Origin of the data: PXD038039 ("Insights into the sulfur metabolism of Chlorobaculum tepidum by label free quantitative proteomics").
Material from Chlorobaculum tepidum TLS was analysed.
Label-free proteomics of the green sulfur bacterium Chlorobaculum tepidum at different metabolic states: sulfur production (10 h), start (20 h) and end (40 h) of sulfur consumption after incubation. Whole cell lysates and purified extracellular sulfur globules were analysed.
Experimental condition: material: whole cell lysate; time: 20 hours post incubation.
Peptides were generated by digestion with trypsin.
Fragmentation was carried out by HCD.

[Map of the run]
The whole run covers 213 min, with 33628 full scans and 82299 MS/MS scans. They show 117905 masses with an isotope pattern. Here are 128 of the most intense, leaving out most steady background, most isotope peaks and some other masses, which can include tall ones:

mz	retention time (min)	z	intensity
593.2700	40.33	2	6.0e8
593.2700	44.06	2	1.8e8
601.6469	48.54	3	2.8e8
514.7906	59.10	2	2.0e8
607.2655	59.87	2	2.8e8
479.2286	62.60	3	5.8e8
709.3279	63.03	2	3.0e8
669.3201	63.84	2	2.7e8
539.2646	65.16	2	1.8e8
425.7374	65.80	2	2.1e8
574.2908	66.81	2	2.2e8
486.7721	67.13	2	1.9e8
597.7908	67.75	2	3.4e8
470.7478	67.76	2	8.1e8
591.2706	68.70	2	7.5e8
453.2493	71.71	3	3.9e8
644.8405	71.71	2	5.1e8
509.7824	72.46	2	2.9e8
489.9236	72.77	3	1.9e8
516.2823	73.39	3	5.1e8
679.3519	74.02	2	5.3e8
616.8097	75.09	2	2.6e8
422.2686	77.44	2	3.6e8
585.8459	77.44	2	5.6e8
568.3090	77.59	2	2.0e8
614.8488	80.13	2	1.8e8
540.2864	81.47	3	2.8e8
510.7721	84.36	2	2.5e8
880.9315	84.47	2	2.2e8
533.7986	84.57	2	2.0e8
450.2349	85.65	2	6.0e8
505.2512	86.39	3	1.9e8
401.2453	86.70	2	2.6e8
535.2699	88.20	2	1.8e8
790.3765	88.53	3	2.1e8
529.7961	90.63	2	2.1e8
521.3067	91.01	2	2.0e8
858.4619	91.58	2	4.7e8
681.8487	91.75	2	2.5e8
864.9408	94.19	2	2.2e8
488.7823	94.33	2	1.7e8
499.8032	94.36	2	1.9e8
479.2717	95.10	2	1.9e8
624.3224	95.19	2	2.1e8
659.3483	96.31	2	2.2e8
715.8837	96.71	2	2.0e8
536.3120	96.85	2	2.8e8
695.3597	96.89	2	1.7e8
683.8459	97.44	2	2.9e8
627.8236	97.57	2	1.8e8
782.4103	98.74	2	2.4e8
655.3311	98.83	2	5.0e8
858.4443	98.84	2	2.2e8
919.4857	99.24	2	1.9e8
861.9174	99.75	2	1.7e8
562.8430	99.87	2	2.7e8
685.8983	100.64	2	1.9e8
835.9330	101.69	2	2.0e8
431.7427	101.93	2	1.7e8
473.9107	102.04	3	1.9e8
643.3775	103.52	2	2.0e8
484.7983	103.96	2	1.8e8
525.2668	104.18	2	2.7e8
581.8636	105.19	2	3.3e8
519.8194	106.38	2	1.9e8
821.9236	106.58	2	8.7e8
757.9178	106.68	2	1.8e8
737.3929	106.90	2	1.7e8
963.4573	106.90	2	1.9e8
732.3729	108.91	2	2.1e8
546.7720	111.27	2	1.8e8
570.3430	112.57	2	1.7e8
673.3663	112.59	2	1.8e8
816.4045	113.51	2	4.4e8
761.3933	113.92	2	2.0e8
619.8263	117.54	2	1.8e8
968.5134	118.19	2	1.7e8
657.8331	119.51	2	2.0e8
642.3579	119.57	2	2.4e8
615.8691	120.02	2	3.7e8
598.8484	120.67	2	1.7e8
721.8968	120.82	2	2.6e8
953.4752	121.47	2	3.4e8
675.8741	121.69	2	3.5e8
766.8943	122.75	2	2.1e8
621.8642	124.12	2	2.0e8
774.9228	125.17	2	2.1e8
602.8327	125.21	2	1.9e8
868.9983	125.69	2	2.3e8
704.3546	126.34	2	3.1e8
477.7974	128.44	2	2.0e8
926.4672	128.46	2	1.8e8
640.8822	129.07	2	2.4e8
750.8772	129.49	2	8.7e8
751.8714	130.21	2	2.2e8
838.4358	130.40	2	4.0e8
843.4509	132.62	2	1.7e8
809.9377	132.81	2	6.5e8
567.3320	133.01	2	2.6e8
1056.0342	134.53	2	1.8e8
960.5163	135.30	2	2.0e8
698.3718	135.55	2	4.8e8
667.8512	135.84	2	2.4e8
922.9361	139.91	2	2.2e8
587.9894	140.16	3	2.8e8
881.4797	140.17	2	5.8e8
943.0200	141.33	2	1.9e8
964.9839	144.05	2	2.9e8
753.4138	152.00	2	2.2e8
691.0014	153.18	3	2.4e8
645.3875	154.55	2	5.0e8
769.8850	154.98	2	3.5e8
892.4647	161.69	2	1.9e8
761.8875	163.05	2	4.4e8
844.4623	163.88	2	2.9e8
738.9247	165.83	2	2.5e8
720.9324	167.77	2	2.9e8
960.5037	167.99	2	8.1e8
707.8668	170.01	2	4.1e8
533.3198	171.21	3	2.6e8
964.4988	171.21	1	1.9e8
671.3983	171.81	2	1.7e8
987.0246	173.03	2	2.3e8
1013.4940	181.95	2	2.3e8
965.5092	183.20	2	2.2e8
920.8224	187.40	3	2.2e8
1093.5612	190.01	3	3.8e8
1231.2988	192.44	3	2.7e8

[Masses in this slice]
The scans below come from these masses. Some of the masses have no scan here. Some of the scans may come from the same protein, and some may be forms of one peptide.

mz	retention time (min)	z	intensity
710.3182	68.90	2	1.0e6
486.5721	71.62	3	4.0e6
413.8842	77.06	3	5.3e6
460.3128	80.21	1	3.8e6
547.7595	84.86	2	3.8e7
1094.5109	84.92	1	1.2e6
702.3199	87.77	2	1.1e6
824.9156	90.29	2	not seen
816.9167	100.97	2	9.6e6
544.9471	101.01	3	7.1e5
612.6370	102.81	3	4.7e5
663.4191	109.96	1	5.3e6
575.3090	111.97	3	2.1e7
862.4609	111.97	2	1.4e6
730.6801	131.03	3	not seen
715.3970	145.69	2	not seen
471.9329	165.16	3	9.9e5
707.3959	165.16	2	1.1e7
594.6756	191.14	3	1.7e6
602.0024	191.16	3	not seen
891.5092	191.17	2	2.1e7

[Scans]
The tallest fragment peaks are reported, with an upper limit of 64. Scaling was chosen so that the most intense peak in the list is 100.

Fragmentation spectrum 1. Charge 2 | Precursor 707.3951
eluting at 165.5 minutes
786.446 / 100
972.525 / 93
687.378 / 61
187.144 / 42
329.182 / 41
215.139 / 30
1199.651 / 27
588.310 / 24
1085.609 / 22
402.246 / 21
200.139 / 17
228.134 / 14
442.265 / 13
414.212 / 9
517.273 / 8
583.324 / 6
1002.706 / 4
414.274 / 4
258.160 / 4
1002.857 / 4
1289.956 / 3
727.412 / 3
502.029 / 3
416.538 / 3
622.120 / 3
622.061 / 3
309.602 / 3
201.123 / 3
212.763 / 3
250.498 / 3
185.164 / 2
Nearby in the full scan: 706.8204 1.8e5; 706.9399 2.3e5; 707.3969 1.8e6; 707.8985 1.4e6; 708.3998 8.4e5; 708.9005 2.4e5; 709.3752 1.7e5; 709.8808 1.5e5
Candidate peptides:
* TLNLWVVADNLR - very high
Source protein: Aspartate-semialdehyde dehydrogenase (asd, Q8KB62)
Explained peaks:
mz,ion
786.446,y7
972.525,y8
687.378,y6
187.144,a2
329.182,b3
215.139,b2
1199.651,y10
588.310,y5
1085.609,y9
402.246,y3
200.139,internal-LN-28
228.134,internal-LN
442.265,b4
414.212,internal-NLW
517.273,y4
414.274,a4
727.412,b6

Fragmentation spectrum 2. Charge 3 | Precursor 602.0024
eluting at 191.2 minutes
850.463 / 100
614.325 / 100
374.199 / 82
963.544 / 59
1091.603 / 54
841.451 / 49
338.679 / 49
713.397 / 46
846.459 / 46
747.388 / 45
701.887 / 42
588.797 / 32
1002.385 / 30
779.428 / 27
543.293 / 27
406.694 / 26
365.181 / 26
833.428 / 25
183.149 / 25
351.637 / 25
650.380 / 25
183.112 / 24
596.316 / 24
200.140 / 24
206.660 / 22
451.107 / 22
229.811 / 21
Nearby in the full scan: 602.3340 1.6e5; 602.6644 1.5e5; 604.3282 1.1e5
Candidate peptides:
* KGAATNAVQIAELLVGNL and a sodium ion in place of a proton (+21.982 Da), position not fixed by the fragments - low
Source protein: Aspartate-semialdehyde dehydrogenase (asd, Q8KB62), if the peptide is right
Explained peaks:
mz,ion
850.463,y8
614.325,b7
963.544,y9
1091.603,y10
841.451,b9
713.397,b8
701.887,b14(2+)
588.797,b12(2+)
779.428,y7
543.293,b6
833.428,y8-17

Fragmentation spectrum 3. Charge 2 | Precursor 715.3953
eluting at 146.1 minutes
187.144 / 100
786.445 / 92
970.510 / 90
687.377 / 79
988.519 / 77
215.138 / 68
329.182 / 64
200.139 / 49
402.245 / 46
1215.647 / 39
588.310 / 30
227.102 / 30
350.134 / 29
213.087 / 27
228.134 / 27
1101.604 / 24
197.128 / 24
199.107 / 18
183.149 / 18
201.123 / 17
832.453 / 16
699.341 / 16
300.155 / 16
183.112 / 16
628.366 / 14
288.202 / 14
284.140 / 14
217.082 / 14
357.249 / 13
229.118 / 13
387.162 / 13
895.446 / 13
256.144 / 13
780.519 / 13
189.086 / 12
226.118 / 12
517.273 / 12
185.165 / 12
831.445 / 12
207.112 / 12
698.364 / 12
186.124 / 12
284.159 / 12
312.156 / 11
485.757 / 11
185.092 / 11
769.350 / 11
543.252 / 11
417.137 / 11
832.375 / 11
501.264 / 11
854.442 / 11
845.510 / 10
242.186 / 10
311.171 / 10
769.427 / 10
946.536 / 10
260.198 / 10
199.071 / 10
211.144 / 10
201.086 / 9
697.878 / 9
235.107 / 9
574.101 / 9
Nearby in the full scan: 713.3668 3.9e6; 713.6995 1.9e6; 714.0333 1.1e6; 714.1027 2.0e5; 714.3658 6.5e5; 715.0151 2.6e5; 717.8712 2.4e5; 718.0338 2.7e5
Relative to scan 1, this peptide measures about 16.00 Da heavier. The peaks in common include scan 1's b2, b3, y3, y4, y5, y6 and y7. Shifted by that mass: scan 1's y8 to 988.519, y9 to 1101.604, y10 to 1215.647.
Candidate peptides:
* TLNLW(ox)VVADNLR - high
Source protein: Aspartate-semialdehyde dehydrogenase (asd, Q8KB62)
Explained peaks:
mz,ion
187.144,a2
786.445,y7
970.510,y8-18
687.377,y6
988.519,y8
215.138,b2
329.182,b3
200.139,internal-LN-28
402.245,y3
1215.647,y10
588.310,y5
228.134,internal-LN
1101.604,y9
197.128,b2-18
288.202,y2
517.273,y4
312.156,b3-17
485.757,y8-18(2+)
311.171,b3-18

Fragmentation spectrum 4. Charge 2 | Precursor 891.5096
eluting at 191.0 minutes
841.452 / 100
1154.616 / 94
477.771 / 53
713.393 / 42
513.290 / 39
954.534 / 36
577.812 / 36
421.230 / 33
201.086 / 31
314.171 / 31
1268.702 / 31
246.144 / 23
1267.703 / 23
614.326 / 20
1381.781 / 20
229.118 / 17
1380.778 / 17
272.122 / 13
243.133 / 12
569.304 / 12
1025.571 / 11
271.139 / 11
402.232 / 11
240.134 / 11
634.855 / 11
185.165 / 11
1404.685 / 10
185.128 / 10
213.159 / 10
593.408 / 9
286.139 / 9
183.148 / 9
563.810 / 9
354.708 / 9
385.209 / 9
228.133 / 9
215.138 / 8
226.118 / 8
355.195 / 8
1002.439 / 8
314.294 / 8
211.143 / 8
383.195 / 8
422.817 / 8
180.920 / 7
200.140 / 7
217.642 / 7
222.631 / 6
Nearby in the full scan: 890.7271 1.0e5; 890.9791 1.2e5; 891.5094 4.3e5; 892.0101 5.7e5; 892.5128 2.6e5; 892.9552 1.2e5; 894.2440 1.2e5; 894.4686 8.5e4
Candidate peptides:
* KGAATNAVQIAELLVGNL - very high
Source protein: Aspartate-semialdehyde dehydrogenase (asd, Q8KB62)
Explained peaks:
mz,ion
841.452,b9
1154.616,b12
477.771,b10(2+)
713.393,b8
513.290,b11(2+)
954.534,b10
577.812,b12(2+)
421.230,b9(2+)
201.086,internal-AE
314.171,internal-IAE
1268.702,b13+i
246.144,y2
1267.703,b13
614.326,b7
1381.781,b14+i
229.118,y2-17
1380.778,b14
243.133,internal-EL
569.304,b12-17(2+)
1025.571,b11
271.139,internal-VGN
402.232,y4
240.134,b3-17
185.165,internal-LV-28
185.128,internal-IA
213.159,internal-LV
286.139,y3-17
385.209,y4-17
228.133,y2-18
215.138,internal-EL-28

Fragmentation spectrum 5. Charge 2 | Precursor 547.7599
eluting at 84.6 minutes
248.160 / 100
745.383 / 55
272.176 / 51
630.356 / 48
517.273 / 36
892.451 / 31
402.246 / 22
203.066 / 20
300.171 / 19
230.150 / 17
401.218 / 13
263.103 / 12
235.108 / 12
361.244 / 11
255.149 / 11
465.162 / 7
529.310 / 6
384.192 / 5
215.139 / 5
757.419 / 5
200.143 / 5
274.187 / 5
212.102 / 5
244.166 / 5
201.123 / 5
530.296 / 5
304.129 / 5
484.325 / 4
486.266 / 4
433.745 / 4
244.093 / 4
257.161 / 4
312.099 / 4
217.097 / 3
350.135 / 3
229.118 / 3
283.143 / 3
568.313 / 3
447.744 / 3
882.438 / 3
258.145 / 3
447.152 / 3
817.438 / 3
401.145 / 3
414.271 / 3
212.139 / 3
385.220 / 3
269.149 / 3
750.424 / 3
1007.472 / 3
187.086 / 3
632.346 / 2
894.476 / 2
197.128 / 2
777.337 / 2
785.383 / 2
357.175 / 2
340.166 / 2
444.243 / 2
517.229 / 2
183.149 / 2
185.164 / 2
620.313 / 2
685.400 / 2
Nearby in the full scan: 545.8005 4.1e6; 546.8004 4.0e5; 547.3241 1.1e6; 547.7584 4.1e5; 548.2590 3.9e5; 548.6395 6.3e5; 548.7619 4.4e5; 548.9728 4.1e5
Candidate peptides:
* SDFDIDQVR - very high
Source protein: Aspartate-semialdehyde dehydrogenase (asd, Q8KB62)
Explained peaks:
mz,ion
745.383,y6
630.356,y5
517.273,y4
892.451,y7
402.246,y3
203.066,b2
465.162,b4
274.187,y2
257.161,y2-17
350.135,b3
447.152,b4-18
385.220,y3-17
1007.472,y8
357.175,internal-IDQ
Likely also present: RITDLTGHLQQHPK, charge 3, m/z 548.64; its peaks: y2 244.166, b4 486.266, y6 750.424, b7 757.419, b8 894.476

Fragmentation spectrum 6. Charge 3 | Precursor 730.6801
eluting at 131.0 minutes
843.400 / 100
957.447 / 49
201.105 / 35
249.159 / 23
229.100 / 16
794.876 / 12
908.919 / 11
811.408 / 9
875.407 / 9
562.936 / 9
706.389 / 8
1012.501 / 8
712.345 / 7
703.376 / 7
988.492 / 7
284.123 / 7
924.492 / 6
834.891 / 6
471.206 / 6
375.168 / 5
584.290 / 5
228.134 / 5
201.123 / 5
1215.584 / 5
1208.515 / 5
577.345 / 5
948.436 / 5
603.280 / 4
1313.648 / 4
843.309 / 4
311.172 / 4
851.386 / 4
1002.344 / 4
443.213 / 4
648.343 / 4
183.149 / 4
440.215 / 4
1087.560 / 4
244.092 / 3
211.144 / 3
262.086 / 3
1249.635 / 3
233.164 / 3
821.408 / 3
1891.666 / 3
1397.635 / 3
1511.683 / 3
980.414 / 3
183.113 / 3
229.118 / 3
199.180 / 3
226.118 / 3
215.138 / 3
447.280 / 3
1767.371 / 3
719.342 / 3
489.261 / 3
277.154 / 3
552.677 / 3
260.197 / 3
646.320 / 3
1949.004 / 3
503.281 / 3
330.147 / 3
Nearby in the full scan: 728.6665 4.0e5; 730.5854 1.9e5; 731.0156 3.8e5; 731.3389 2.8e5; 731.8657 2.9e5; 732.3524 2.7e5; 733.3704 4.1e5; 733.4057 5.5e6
Candidate peptides:
* LYPMPMTSYERDEVFVGR - high
Source protein: Aspartate-semialdehyde dehydrogenase (asd, Q8KB62)
Explained peaks:
mz,ion
843.400,y14(2+)
957.447,y16(2+)
201.105,internal-PM-28
249.159,a2
229.100,internal-PM
794.876,y13(2+)
908.919,y15(2+)
706.389,y6
834.891,y14-17(2+)
584.290,b5-18
201.123,internal-EV-28
577.345,y5
948.436,y16-18(2+)
821.408,y7
229.118,internal-EV
489.261,y8(2+)
277.154,b2
330.147,internal-PMT

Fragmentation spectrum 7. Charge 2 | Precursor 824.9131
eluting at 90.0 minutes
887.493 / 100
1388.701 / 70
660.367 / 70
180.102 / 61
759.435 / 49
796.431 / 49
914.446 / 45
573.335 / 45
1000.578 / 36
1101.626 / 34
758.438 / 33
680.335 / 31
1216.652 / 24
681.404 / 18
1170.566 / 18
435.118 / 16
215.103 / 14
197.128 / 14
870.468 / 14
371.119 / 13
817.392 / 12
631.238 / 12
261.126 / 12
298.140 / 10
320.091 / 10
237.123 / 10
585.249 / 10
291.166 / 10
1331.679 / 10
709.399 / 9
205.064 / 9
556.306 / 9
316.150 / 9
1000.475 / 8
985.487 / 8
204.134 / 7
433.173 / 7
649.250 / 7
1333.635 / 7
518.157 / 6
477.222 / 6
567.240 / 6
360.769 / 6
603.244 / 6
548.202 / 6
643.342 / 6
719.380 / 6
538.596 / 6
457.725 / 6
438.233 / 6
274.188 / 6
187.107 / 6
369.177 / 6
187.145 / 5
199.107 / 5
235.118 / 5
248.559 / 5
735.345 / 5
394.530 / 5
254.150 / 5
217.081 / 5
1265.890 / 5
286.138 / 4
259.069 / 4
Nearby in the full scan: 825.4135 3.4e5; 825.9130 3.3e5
Candidate peptides:
* IM(ox)GDDTIQVSPTTVR - very high
Source protein: Aspartate-semialdehyde dehydrogenase (asd, Q8KB62)
Explained peaks:
mz,ion
887.493,y8
1388.701,y13
660.367,y6
759.435,y7
573.335,y5
1000.578,y9
1101.626,y10
1216.652,y11
435.118,internal-M(ox)GDD
197.128,b2-64
870.468,y8-17
631.238,b6-18
261.126,b2
320.091,internal-M(ox)GD
585.249,b6-64
1331.679,y12
205.064,internal-M(ox)G
556.306,y5-17
433.173,b4
649.250,b6
548.202,b5
643.342,y6-17
274.188,y2
187.107,internal-VS
369.177,b4-64
199.107,internal-PT
254.150,b3-64
217.081,internal-DT
286.138,internal-SPT

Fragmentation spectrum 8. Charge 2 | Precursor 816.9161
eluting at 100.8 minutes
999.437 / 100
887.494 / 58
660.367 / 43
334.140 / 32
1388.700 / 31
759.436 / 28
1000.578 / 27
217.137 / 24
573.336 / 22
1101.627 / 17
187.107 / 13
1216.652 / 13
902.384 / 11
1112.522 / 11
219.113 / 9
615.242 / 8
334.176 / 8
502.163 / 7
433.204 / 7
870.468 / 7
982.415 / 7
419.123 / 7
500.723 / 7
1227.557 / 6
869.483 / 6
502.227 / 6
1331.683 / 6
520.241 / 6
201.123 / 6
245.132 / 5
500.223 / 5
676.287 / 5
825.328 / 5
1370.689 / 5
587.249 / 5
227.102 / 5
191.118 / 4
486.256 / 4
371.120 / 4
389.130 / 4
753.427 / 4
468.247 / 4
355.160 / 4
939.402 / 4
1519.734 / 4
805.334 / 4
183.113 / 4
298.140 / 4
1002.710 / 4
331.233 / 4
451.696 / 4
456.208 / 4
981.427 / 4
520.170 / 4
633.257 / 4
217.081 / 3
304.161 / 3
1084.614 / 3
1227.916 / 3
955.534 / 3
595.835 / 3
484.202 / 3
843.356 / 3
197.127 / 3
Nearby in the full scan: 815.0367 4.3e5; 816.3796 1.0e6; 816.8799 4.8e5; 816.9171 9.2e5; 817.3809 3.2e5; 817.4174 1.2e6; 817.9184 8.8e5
Relative to scan 7, the neutral mass is about 15.99 Da lighter. The peaks in common include scan 7's y6, y7, y8, y9, y10, y11, y12 and y13. Moved by the same mass: that scan's b2 to 245.132, b6 to 633.257.
Candidate peptides:
* IMGDDTIQVSPTTVR - very high
Source protein: Aspartate-semialdehyde dehydrogenase (asd, Q8KB62)
Explained peaks:
mz,ion
887.494,y8
660.367,y6
1388.700,y13
759.436,y7
1000.578,y9
217.137,a2
573.336,y5
1101.627,y10
1216.652,y11
615.242,b6-18
870.468,y8-17
419.123,internal-MGDD
869.483,y8-18
1331.683,y12
201.123,internal-TV
245.132,b2
1370.689,y13-18
389.130,internal-GDDT
1519.734,y14
183.113,internal-TV-18
633.257,b6
217.081,internal-DT
Likely also present: SVFADIPPEQDEER, charge 2, m/z 816.38; its peaks: b2 187.107, y2 304.161, b3 334.176, y3 433.204, b5 520.241, y5 676.287, y6 805.334, y7 902.384, y8 999.437, y9 1112.522

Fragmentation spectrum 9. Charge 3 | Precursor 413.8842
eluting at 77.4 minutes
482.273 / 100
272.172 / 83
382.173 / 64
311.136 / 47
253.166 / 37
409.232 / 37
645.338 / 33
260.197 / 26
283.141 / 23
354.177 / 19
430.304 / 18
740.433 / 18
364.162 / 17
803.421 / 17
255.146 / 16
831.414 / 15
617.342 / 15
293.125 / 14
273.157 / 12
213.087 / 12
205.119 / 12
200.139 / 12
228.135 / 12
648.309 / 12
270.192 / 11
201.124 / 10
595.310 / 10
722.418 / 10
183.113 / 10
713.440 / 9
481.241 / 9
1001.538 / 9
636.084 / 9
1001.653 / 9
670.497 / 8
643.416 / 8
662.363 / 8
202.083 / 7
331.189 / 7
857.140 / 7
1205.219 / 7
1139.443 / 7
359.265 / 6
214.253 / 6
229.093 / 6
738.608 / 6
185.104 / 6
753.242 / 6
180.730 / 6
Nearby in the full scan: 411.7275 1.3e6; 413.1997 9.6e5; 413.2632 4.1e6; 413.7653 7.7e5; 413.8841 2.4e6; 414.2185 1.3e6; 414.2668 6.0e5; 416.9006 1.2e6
Candidate peptides:
* LRPDYWHPR - very high
Source protein: Aspartate-semialdehyde dehydrogenase (asd, Q8KB62)
Explained peaks:
mz,ion
482.273,b4
272.172,y2
253.166,b2-17
409.232,y3
645.338,b5
803.421,a6
255.146,y2-17
831.414,b6
617.342,a5
213.087,internal-PD
205.119,y3(2+)
270.192,b2
595.310,y4

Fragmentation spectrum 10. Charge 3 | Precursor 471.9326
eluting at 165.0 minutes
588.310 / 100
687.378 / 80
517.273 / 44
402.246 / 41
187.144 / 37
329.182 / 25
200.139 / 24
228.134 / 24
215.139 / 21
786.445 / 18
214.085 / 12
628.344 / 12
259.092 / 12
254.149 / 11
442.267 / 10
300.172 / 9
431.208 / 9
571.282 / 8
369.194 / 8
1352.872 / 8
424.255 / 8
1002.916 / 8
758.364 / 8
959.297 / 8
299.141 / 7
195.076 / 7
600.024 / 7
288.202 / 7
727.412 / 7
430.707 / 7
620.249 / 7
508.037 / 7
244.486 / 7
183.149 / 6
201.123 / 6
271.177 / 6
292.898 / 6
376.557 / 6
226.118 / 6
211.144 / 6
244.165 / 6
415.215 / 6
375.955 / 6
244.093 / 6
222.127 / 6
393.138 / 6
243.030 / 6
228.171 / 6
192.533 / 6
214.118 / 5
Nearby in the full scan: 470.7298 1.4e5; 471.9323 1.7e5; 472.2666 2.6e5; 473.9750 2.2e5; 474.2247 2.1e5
The same neutral mass as scan 1, in a different charge state. The peaks in common include scan 1's b3, b4, b6, y3, y4, y5, y6 and y7.
Candidate peptides:
* TLNLWVVADNLR - very high
Source protein: Aspartate-semialdehyde dehydrogenase (asd, Q8KB62)
Explained peaks:
mz,ion
588.310,y5
687.378,y6
517.273,y4
402.246,y3
187.144,a2
329.182,b3
200.139,internal-LN-28
228.134,internal-LN
215.139,b2
786.445,y7
628.344,b5
442.267,b4
300.172,internal-LW
571.282,y5-17
424.255,b4-18
288.202,y2
727.412,b6
271.177,y2-17

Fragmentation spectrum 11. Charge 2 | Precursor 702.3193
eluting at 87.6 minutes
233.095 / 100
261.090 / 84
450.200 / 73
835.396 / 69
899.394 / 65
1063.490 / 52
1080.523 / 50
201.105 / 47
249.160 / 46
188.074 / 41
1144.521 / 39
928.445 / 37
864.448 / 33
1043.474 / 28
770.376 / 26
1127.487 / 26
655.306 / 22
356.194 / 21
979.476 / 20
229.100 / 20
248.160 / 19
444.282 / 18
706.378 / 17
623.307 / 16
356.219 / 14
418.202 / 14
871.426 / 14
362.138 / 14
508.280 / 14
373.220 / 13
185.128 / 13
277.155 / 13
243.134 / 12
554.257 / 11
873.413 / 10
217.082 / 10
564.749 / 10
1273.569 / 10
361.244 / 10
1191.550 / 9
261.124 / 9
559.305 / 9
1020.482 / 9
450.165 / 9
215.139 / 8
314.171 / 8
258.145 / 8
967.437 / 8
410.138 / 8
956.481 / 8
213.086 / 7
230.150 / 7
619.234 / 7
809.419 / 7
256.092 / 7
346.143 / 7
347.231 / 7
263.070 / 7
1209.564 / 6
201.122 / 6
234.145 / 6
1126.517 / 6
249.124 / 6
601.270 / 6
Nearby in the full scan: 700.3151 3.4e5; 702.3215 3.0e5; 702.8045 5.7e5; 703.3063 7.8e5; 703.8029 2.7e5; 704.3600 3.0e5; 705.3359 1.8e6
Candidate peptides:
* LYPMPM(ox)TSYER - high
Source protein: Aspartate-semialdehyde dehydrogenase (asd, Q8KB62)
Explained peaks:
mz,ion
450.200,y7(2+)
835.396,y7-64
899.394,y7
1063.490,y9-64
249.160,a2
1127.487,y9
655.306,y5
356.194,b3-18
418.202,y7-64(2+)
277.155,b2
554.257,y4
873.413,b8-64
346.143,internal-PM(ox)T
Likely also present: METDGTFDM(ox)ITK, charge 2, m/z 702.81; its peaks: y2 248.160, b2 261.090, y3 361.244, b3 362.138, y4 508.280, y5 623.307, y6 770.376, y7 871.426, y8 928.445, y9 1043.474, y10 1144.521, y11 1273.569

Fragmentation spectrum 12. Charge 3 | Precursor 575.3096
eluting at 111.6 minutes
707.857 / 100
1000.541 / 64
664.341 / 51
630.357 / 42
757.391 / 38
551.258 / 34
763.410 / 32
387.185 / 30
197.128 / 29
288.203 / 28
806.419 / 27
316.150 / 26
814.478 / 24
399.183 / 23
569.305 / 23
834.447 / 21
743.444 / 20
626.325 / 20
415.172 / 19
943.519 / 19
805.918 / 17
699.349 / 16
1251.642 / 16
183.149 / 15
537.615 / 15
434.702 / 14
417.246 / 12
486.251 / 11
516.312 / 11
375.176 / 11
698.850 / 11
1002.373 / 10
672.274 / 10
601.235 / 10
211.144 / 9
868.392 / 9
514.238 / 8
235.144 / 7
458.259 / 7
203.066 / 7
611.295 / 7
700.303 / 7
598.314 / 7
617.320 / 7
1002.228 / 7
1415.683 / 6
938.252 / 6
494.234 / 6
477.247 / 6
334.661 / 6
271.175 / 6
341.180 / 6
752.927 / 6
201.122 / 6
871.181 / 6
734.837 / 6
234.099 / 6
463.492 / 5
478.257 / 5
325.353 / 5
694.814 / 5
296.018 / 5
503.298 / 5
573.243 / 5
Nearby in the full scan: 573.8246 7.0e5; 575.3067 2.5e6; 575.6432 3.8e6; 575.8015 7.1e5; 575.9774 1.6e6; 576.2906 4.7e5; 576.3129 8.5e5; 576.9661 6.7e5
Candidate peptides:
* IPVYGGHGEALNVELR - very high
Source protein: Aspartate-semialdehyde dehydrogenase (asd, Q8KB62)
Explained peaks:
mz,ion
707.857,y13(2+)
1000.541,y9
630.357,y5
757.391,y14(2+)
197.128,internal-PV
288.203,y2
806.419,y15(2+)+i
814.478,y7
569.305,y10(2+)
743.444,y6
626.325,y12(2+)
415.172,internal-YGGH
943.519,y8
805.918,y15(2+)
699.349,y13-17(2+)
1251.642,y12
183.149,a2
537.615,y15(3+)
417.246,y3
516.312,y4
698.850,y13-18(2+)
211.144,b2
611.295,internal-PVYGGH
617.320,y12-18(2+)
271.175,y2-17

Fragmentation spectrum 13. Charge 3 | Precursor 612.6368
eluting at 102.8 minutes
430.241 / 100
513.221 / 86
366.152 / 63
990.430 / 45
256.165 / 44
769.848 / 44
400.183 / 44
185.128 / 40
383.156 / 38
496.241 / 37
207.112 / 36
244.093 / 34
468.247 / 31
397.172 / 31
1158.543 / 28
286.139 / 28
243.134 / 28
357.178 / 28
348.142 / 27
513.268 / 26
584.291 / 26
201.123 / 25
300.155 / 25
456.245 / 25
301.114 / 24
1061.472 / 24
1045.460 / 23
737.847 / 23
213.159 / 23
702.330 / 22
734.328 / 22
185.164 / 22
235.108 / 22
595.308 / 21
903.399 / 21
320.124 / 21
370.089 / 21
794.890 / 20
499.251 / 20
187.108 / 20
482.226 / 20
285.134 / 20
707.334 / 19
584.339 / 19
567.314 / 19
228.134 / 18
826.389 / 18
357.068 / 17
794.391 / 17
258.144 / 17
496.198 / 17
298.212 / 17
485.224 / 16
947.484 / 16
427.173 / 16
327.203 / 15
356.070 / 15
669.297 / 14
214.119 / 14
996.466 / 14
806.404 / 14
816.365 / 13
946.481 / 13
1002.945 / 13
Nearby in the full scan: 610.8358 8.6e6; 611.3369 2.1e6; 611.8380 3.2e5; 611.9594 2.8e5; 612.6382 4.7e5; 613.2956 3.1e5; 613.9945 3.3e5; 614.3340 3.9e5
Candidate peptides: no peptide assigned

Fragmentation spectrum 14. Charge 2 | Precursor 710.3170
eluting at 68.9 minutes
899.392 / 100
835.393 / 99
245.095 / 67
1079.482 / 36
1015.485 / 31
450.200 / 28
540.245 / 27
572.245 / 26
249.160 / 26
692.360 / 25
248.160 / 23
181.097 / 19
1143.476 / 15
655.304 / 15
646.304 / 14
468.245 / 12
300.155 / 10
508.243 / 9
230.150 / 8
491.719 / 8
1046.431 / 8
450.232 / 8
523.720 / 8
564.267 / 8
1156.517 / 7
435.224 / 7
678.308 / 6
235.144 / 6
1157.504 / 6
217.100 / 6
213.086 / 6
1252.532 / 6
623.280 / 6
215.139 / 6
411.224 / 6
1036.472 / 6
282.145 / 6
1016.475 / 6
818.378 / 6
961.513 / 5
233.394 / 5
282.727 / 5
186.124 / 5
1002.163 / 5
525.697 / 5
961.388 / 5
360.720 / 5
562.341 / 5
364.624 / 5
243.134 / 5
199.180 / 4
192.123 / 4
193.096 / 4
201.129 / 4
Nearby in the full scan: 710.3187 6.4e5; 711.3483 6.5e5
Against scan 11, the neutral mass is about 16.00 Da heavier. Recurring here: that scan's y5, y7 and y7(2+). Moved by the same mass: scan 11's y9 to 1143.476.
Candidate peptides:
* LYPM(ox)PM(ox)TSYER - high
Source protein: Aspartate-semialdehyde dehydrogenase (asd, Q8KB62)
Explained peaks:
mz,ion
899.392,y7
835.393,y7-64
1079.482,y9-64
450.200,y7(2+)
540.245,y9-64(2+)
572.245,y9(2+)
249.160,a2
1143.476,y9
655.304,y5
491.719,y8-64(2+)
1046.431,y8
523.720,y8(2+)

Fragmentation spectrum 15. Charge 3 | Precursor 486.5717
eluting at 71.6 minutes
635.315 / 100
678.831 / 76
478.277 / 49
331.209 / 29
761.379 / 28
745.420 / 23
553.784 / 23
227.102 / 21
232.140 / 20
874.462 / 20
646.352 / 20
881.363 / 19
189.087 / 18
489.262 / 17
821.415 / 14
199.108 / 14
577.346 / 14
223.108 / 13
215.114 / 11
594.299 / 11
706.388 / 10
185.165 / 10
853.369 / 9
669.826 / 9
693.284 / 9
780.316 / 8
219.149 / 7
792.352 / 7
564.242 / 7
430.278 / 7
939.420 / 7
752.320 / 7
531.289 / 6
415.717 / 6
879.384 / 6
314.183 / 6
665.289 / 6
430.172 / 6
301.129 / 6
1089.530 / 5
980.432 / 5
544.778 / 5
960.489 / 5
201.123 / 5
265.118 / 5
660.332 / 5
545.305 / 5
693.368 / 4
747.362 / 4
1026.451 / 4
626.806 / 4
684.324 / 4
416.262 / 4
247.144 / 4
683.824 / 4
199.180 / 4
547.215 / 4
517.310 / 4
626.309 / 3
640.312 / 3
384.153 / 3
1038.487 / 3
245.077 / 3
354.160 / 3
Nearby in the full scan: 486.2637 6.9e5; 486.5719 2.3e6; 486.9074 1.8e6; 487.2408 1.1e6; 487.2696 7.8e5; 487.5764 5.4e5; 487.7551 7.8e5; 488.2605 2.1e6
Compared with scan 6, the neutral mass is about 732.33 Da lighter. Recurring here: scan 6's y5, y6, y7 and y8(2+).
Candidate peptides:
* TSYERDEVFVGR - very high
Source protein: Aspartate-semialdehyde dehydrogenase (asd, Q8KB62)
Explained peaks:
mz,ion
635.315,y10(2+)
678.831,y11(2+)
478.277,y4
331.209,y3
553.784,y9(2+)
232.140,y2
881.363,b7
189.087,b2
489.262,y8(2+)
821.415,y7
577.346,y5
215.114,y2-17
706.388,y6
853.369,a7
669.826,y11-18(2+)
219.149,internal-VF-28
564.242,internal-YERD
752.320,b6
314.183,y3-17
1089.530,y9-17
980.432,b8
544.778,y9-18(2+)
960.489,y8-17
626.806,y10-17(2+)
247.144,internal-VF
626.309,y10-18(2+)
245.077,internal-DE

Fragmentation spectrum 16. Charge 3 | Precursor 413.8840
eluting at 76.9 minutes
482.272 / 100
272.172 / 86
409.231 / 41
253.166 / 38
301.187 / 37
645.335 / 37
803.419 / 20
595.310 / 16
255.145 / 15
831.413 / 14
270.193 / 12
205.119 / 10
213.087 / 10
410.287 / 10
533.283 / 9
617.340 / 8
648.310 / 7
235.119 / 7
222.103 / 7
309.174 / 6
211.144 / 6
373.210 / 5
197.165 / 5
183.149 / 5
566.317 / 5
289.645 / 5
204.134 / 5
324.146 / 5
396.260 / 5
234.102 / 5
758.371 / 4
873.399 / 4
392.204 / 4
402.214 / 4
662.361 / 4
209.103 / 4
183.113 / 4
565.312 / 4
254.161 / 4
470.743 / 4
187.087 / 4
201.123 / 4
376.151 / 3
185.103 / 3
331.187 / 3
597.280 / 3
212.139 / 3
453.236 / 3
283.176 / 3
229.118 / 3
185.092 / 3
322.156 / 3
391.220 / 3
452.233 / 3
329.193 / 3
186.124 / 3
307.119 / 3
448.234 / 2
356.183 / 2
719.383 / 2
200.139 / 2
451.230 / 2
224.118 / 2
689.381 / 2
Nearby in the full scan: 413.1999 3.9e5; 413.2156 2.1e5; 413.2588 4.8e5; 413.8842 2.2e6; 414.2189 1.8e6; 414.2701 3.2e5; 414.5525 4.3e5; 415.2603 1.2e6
Same precursor as scan 9. Recurring here: that scan's b2, b4, b5, b6, y2, y3, y3(2+) and y4.
Candidate peptides:
* LRPDYWHPR - very high
Source protein: Aspartate-semialdehyde dehydrogenase (asd, Q8KB62)
Explained peaks:
mz,ion
482.272,b4
272.172,y2
409.231,y3
253.166,b2-17
645.335,b5
803.419,a6
595.310,y4
255.145,y2-17
831.413,b6
270.193,b2
205.119,y3(2+)
213.087,internal-PD
617.340,a5
235.119,internal-HP
289.645,y4-17(2+)
324.146,internal-WH
758.371,y5
873.399,y6
392.204,y3-17
254.161,y2-18
376.151,internal-PDY
185.092,internal-PD-28
391.220,y3-18

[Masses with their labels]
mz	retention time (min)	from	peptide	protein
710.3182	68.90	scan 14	LYPM(ox)PM(ox)TSYER	asd
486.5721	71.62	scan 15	TSYERDEVFVGR	asd
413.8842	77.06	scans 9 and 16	LRPDYWHPR	asd
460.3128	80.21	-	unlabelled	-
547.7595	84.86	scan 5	SDFDIDQVR	asd
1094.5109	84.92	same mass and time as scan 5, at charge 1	SDFDIDQVR	asd
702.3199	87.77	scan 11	LYPMPM(ox)TSYER	asd
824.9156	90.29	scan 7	IM(ox)GDDTIQVSPTTVR	asd
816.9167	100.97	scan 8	IMGDDTIQVSPTTVR	asd
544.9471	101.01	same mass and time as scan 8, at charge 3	IMGDDTIQVSPTTVR	asd
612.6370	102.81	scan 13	unlabelled	-
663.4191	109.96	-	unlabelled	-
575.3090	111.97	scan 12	IPVYGGHGEALNVELR	asd
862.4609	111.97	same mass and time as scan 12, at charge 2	IPVYGGHGEALNVELR	asd
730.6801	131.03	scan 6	LYPMPMTSYERDEVFVGR	asd
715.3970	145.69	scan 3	TLNLW(ox)VVADNLR	asd
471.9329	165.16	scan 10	TLNLWVVADNLR	asd
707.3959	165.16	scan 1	TLNLWVVADNLR	asd
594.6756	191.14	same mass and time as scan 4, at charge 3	KGAATNAVQIAELLVGNL	asd
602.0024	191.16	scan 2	KGAATNAVQIAELLVGNL with a sodium ion in place of a proton (+21.982 Da) (unlocalised) (only a guess)	asd, if the peptide is right
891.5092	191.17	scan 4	KGAATNAVQIAELLVGNL	asd

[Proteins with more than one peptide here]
- Scans 1, 3, 4, 5, 6, 7, 8, 9, 10, 11, 12, 14, 15 and 16: 9 peptides of Aspartate-semialdehyde dehydrogenase (asd, Q8KB62). These scans cover residues 224-263 and 282-338 of its 338 residues. Scan 2 may belong here too.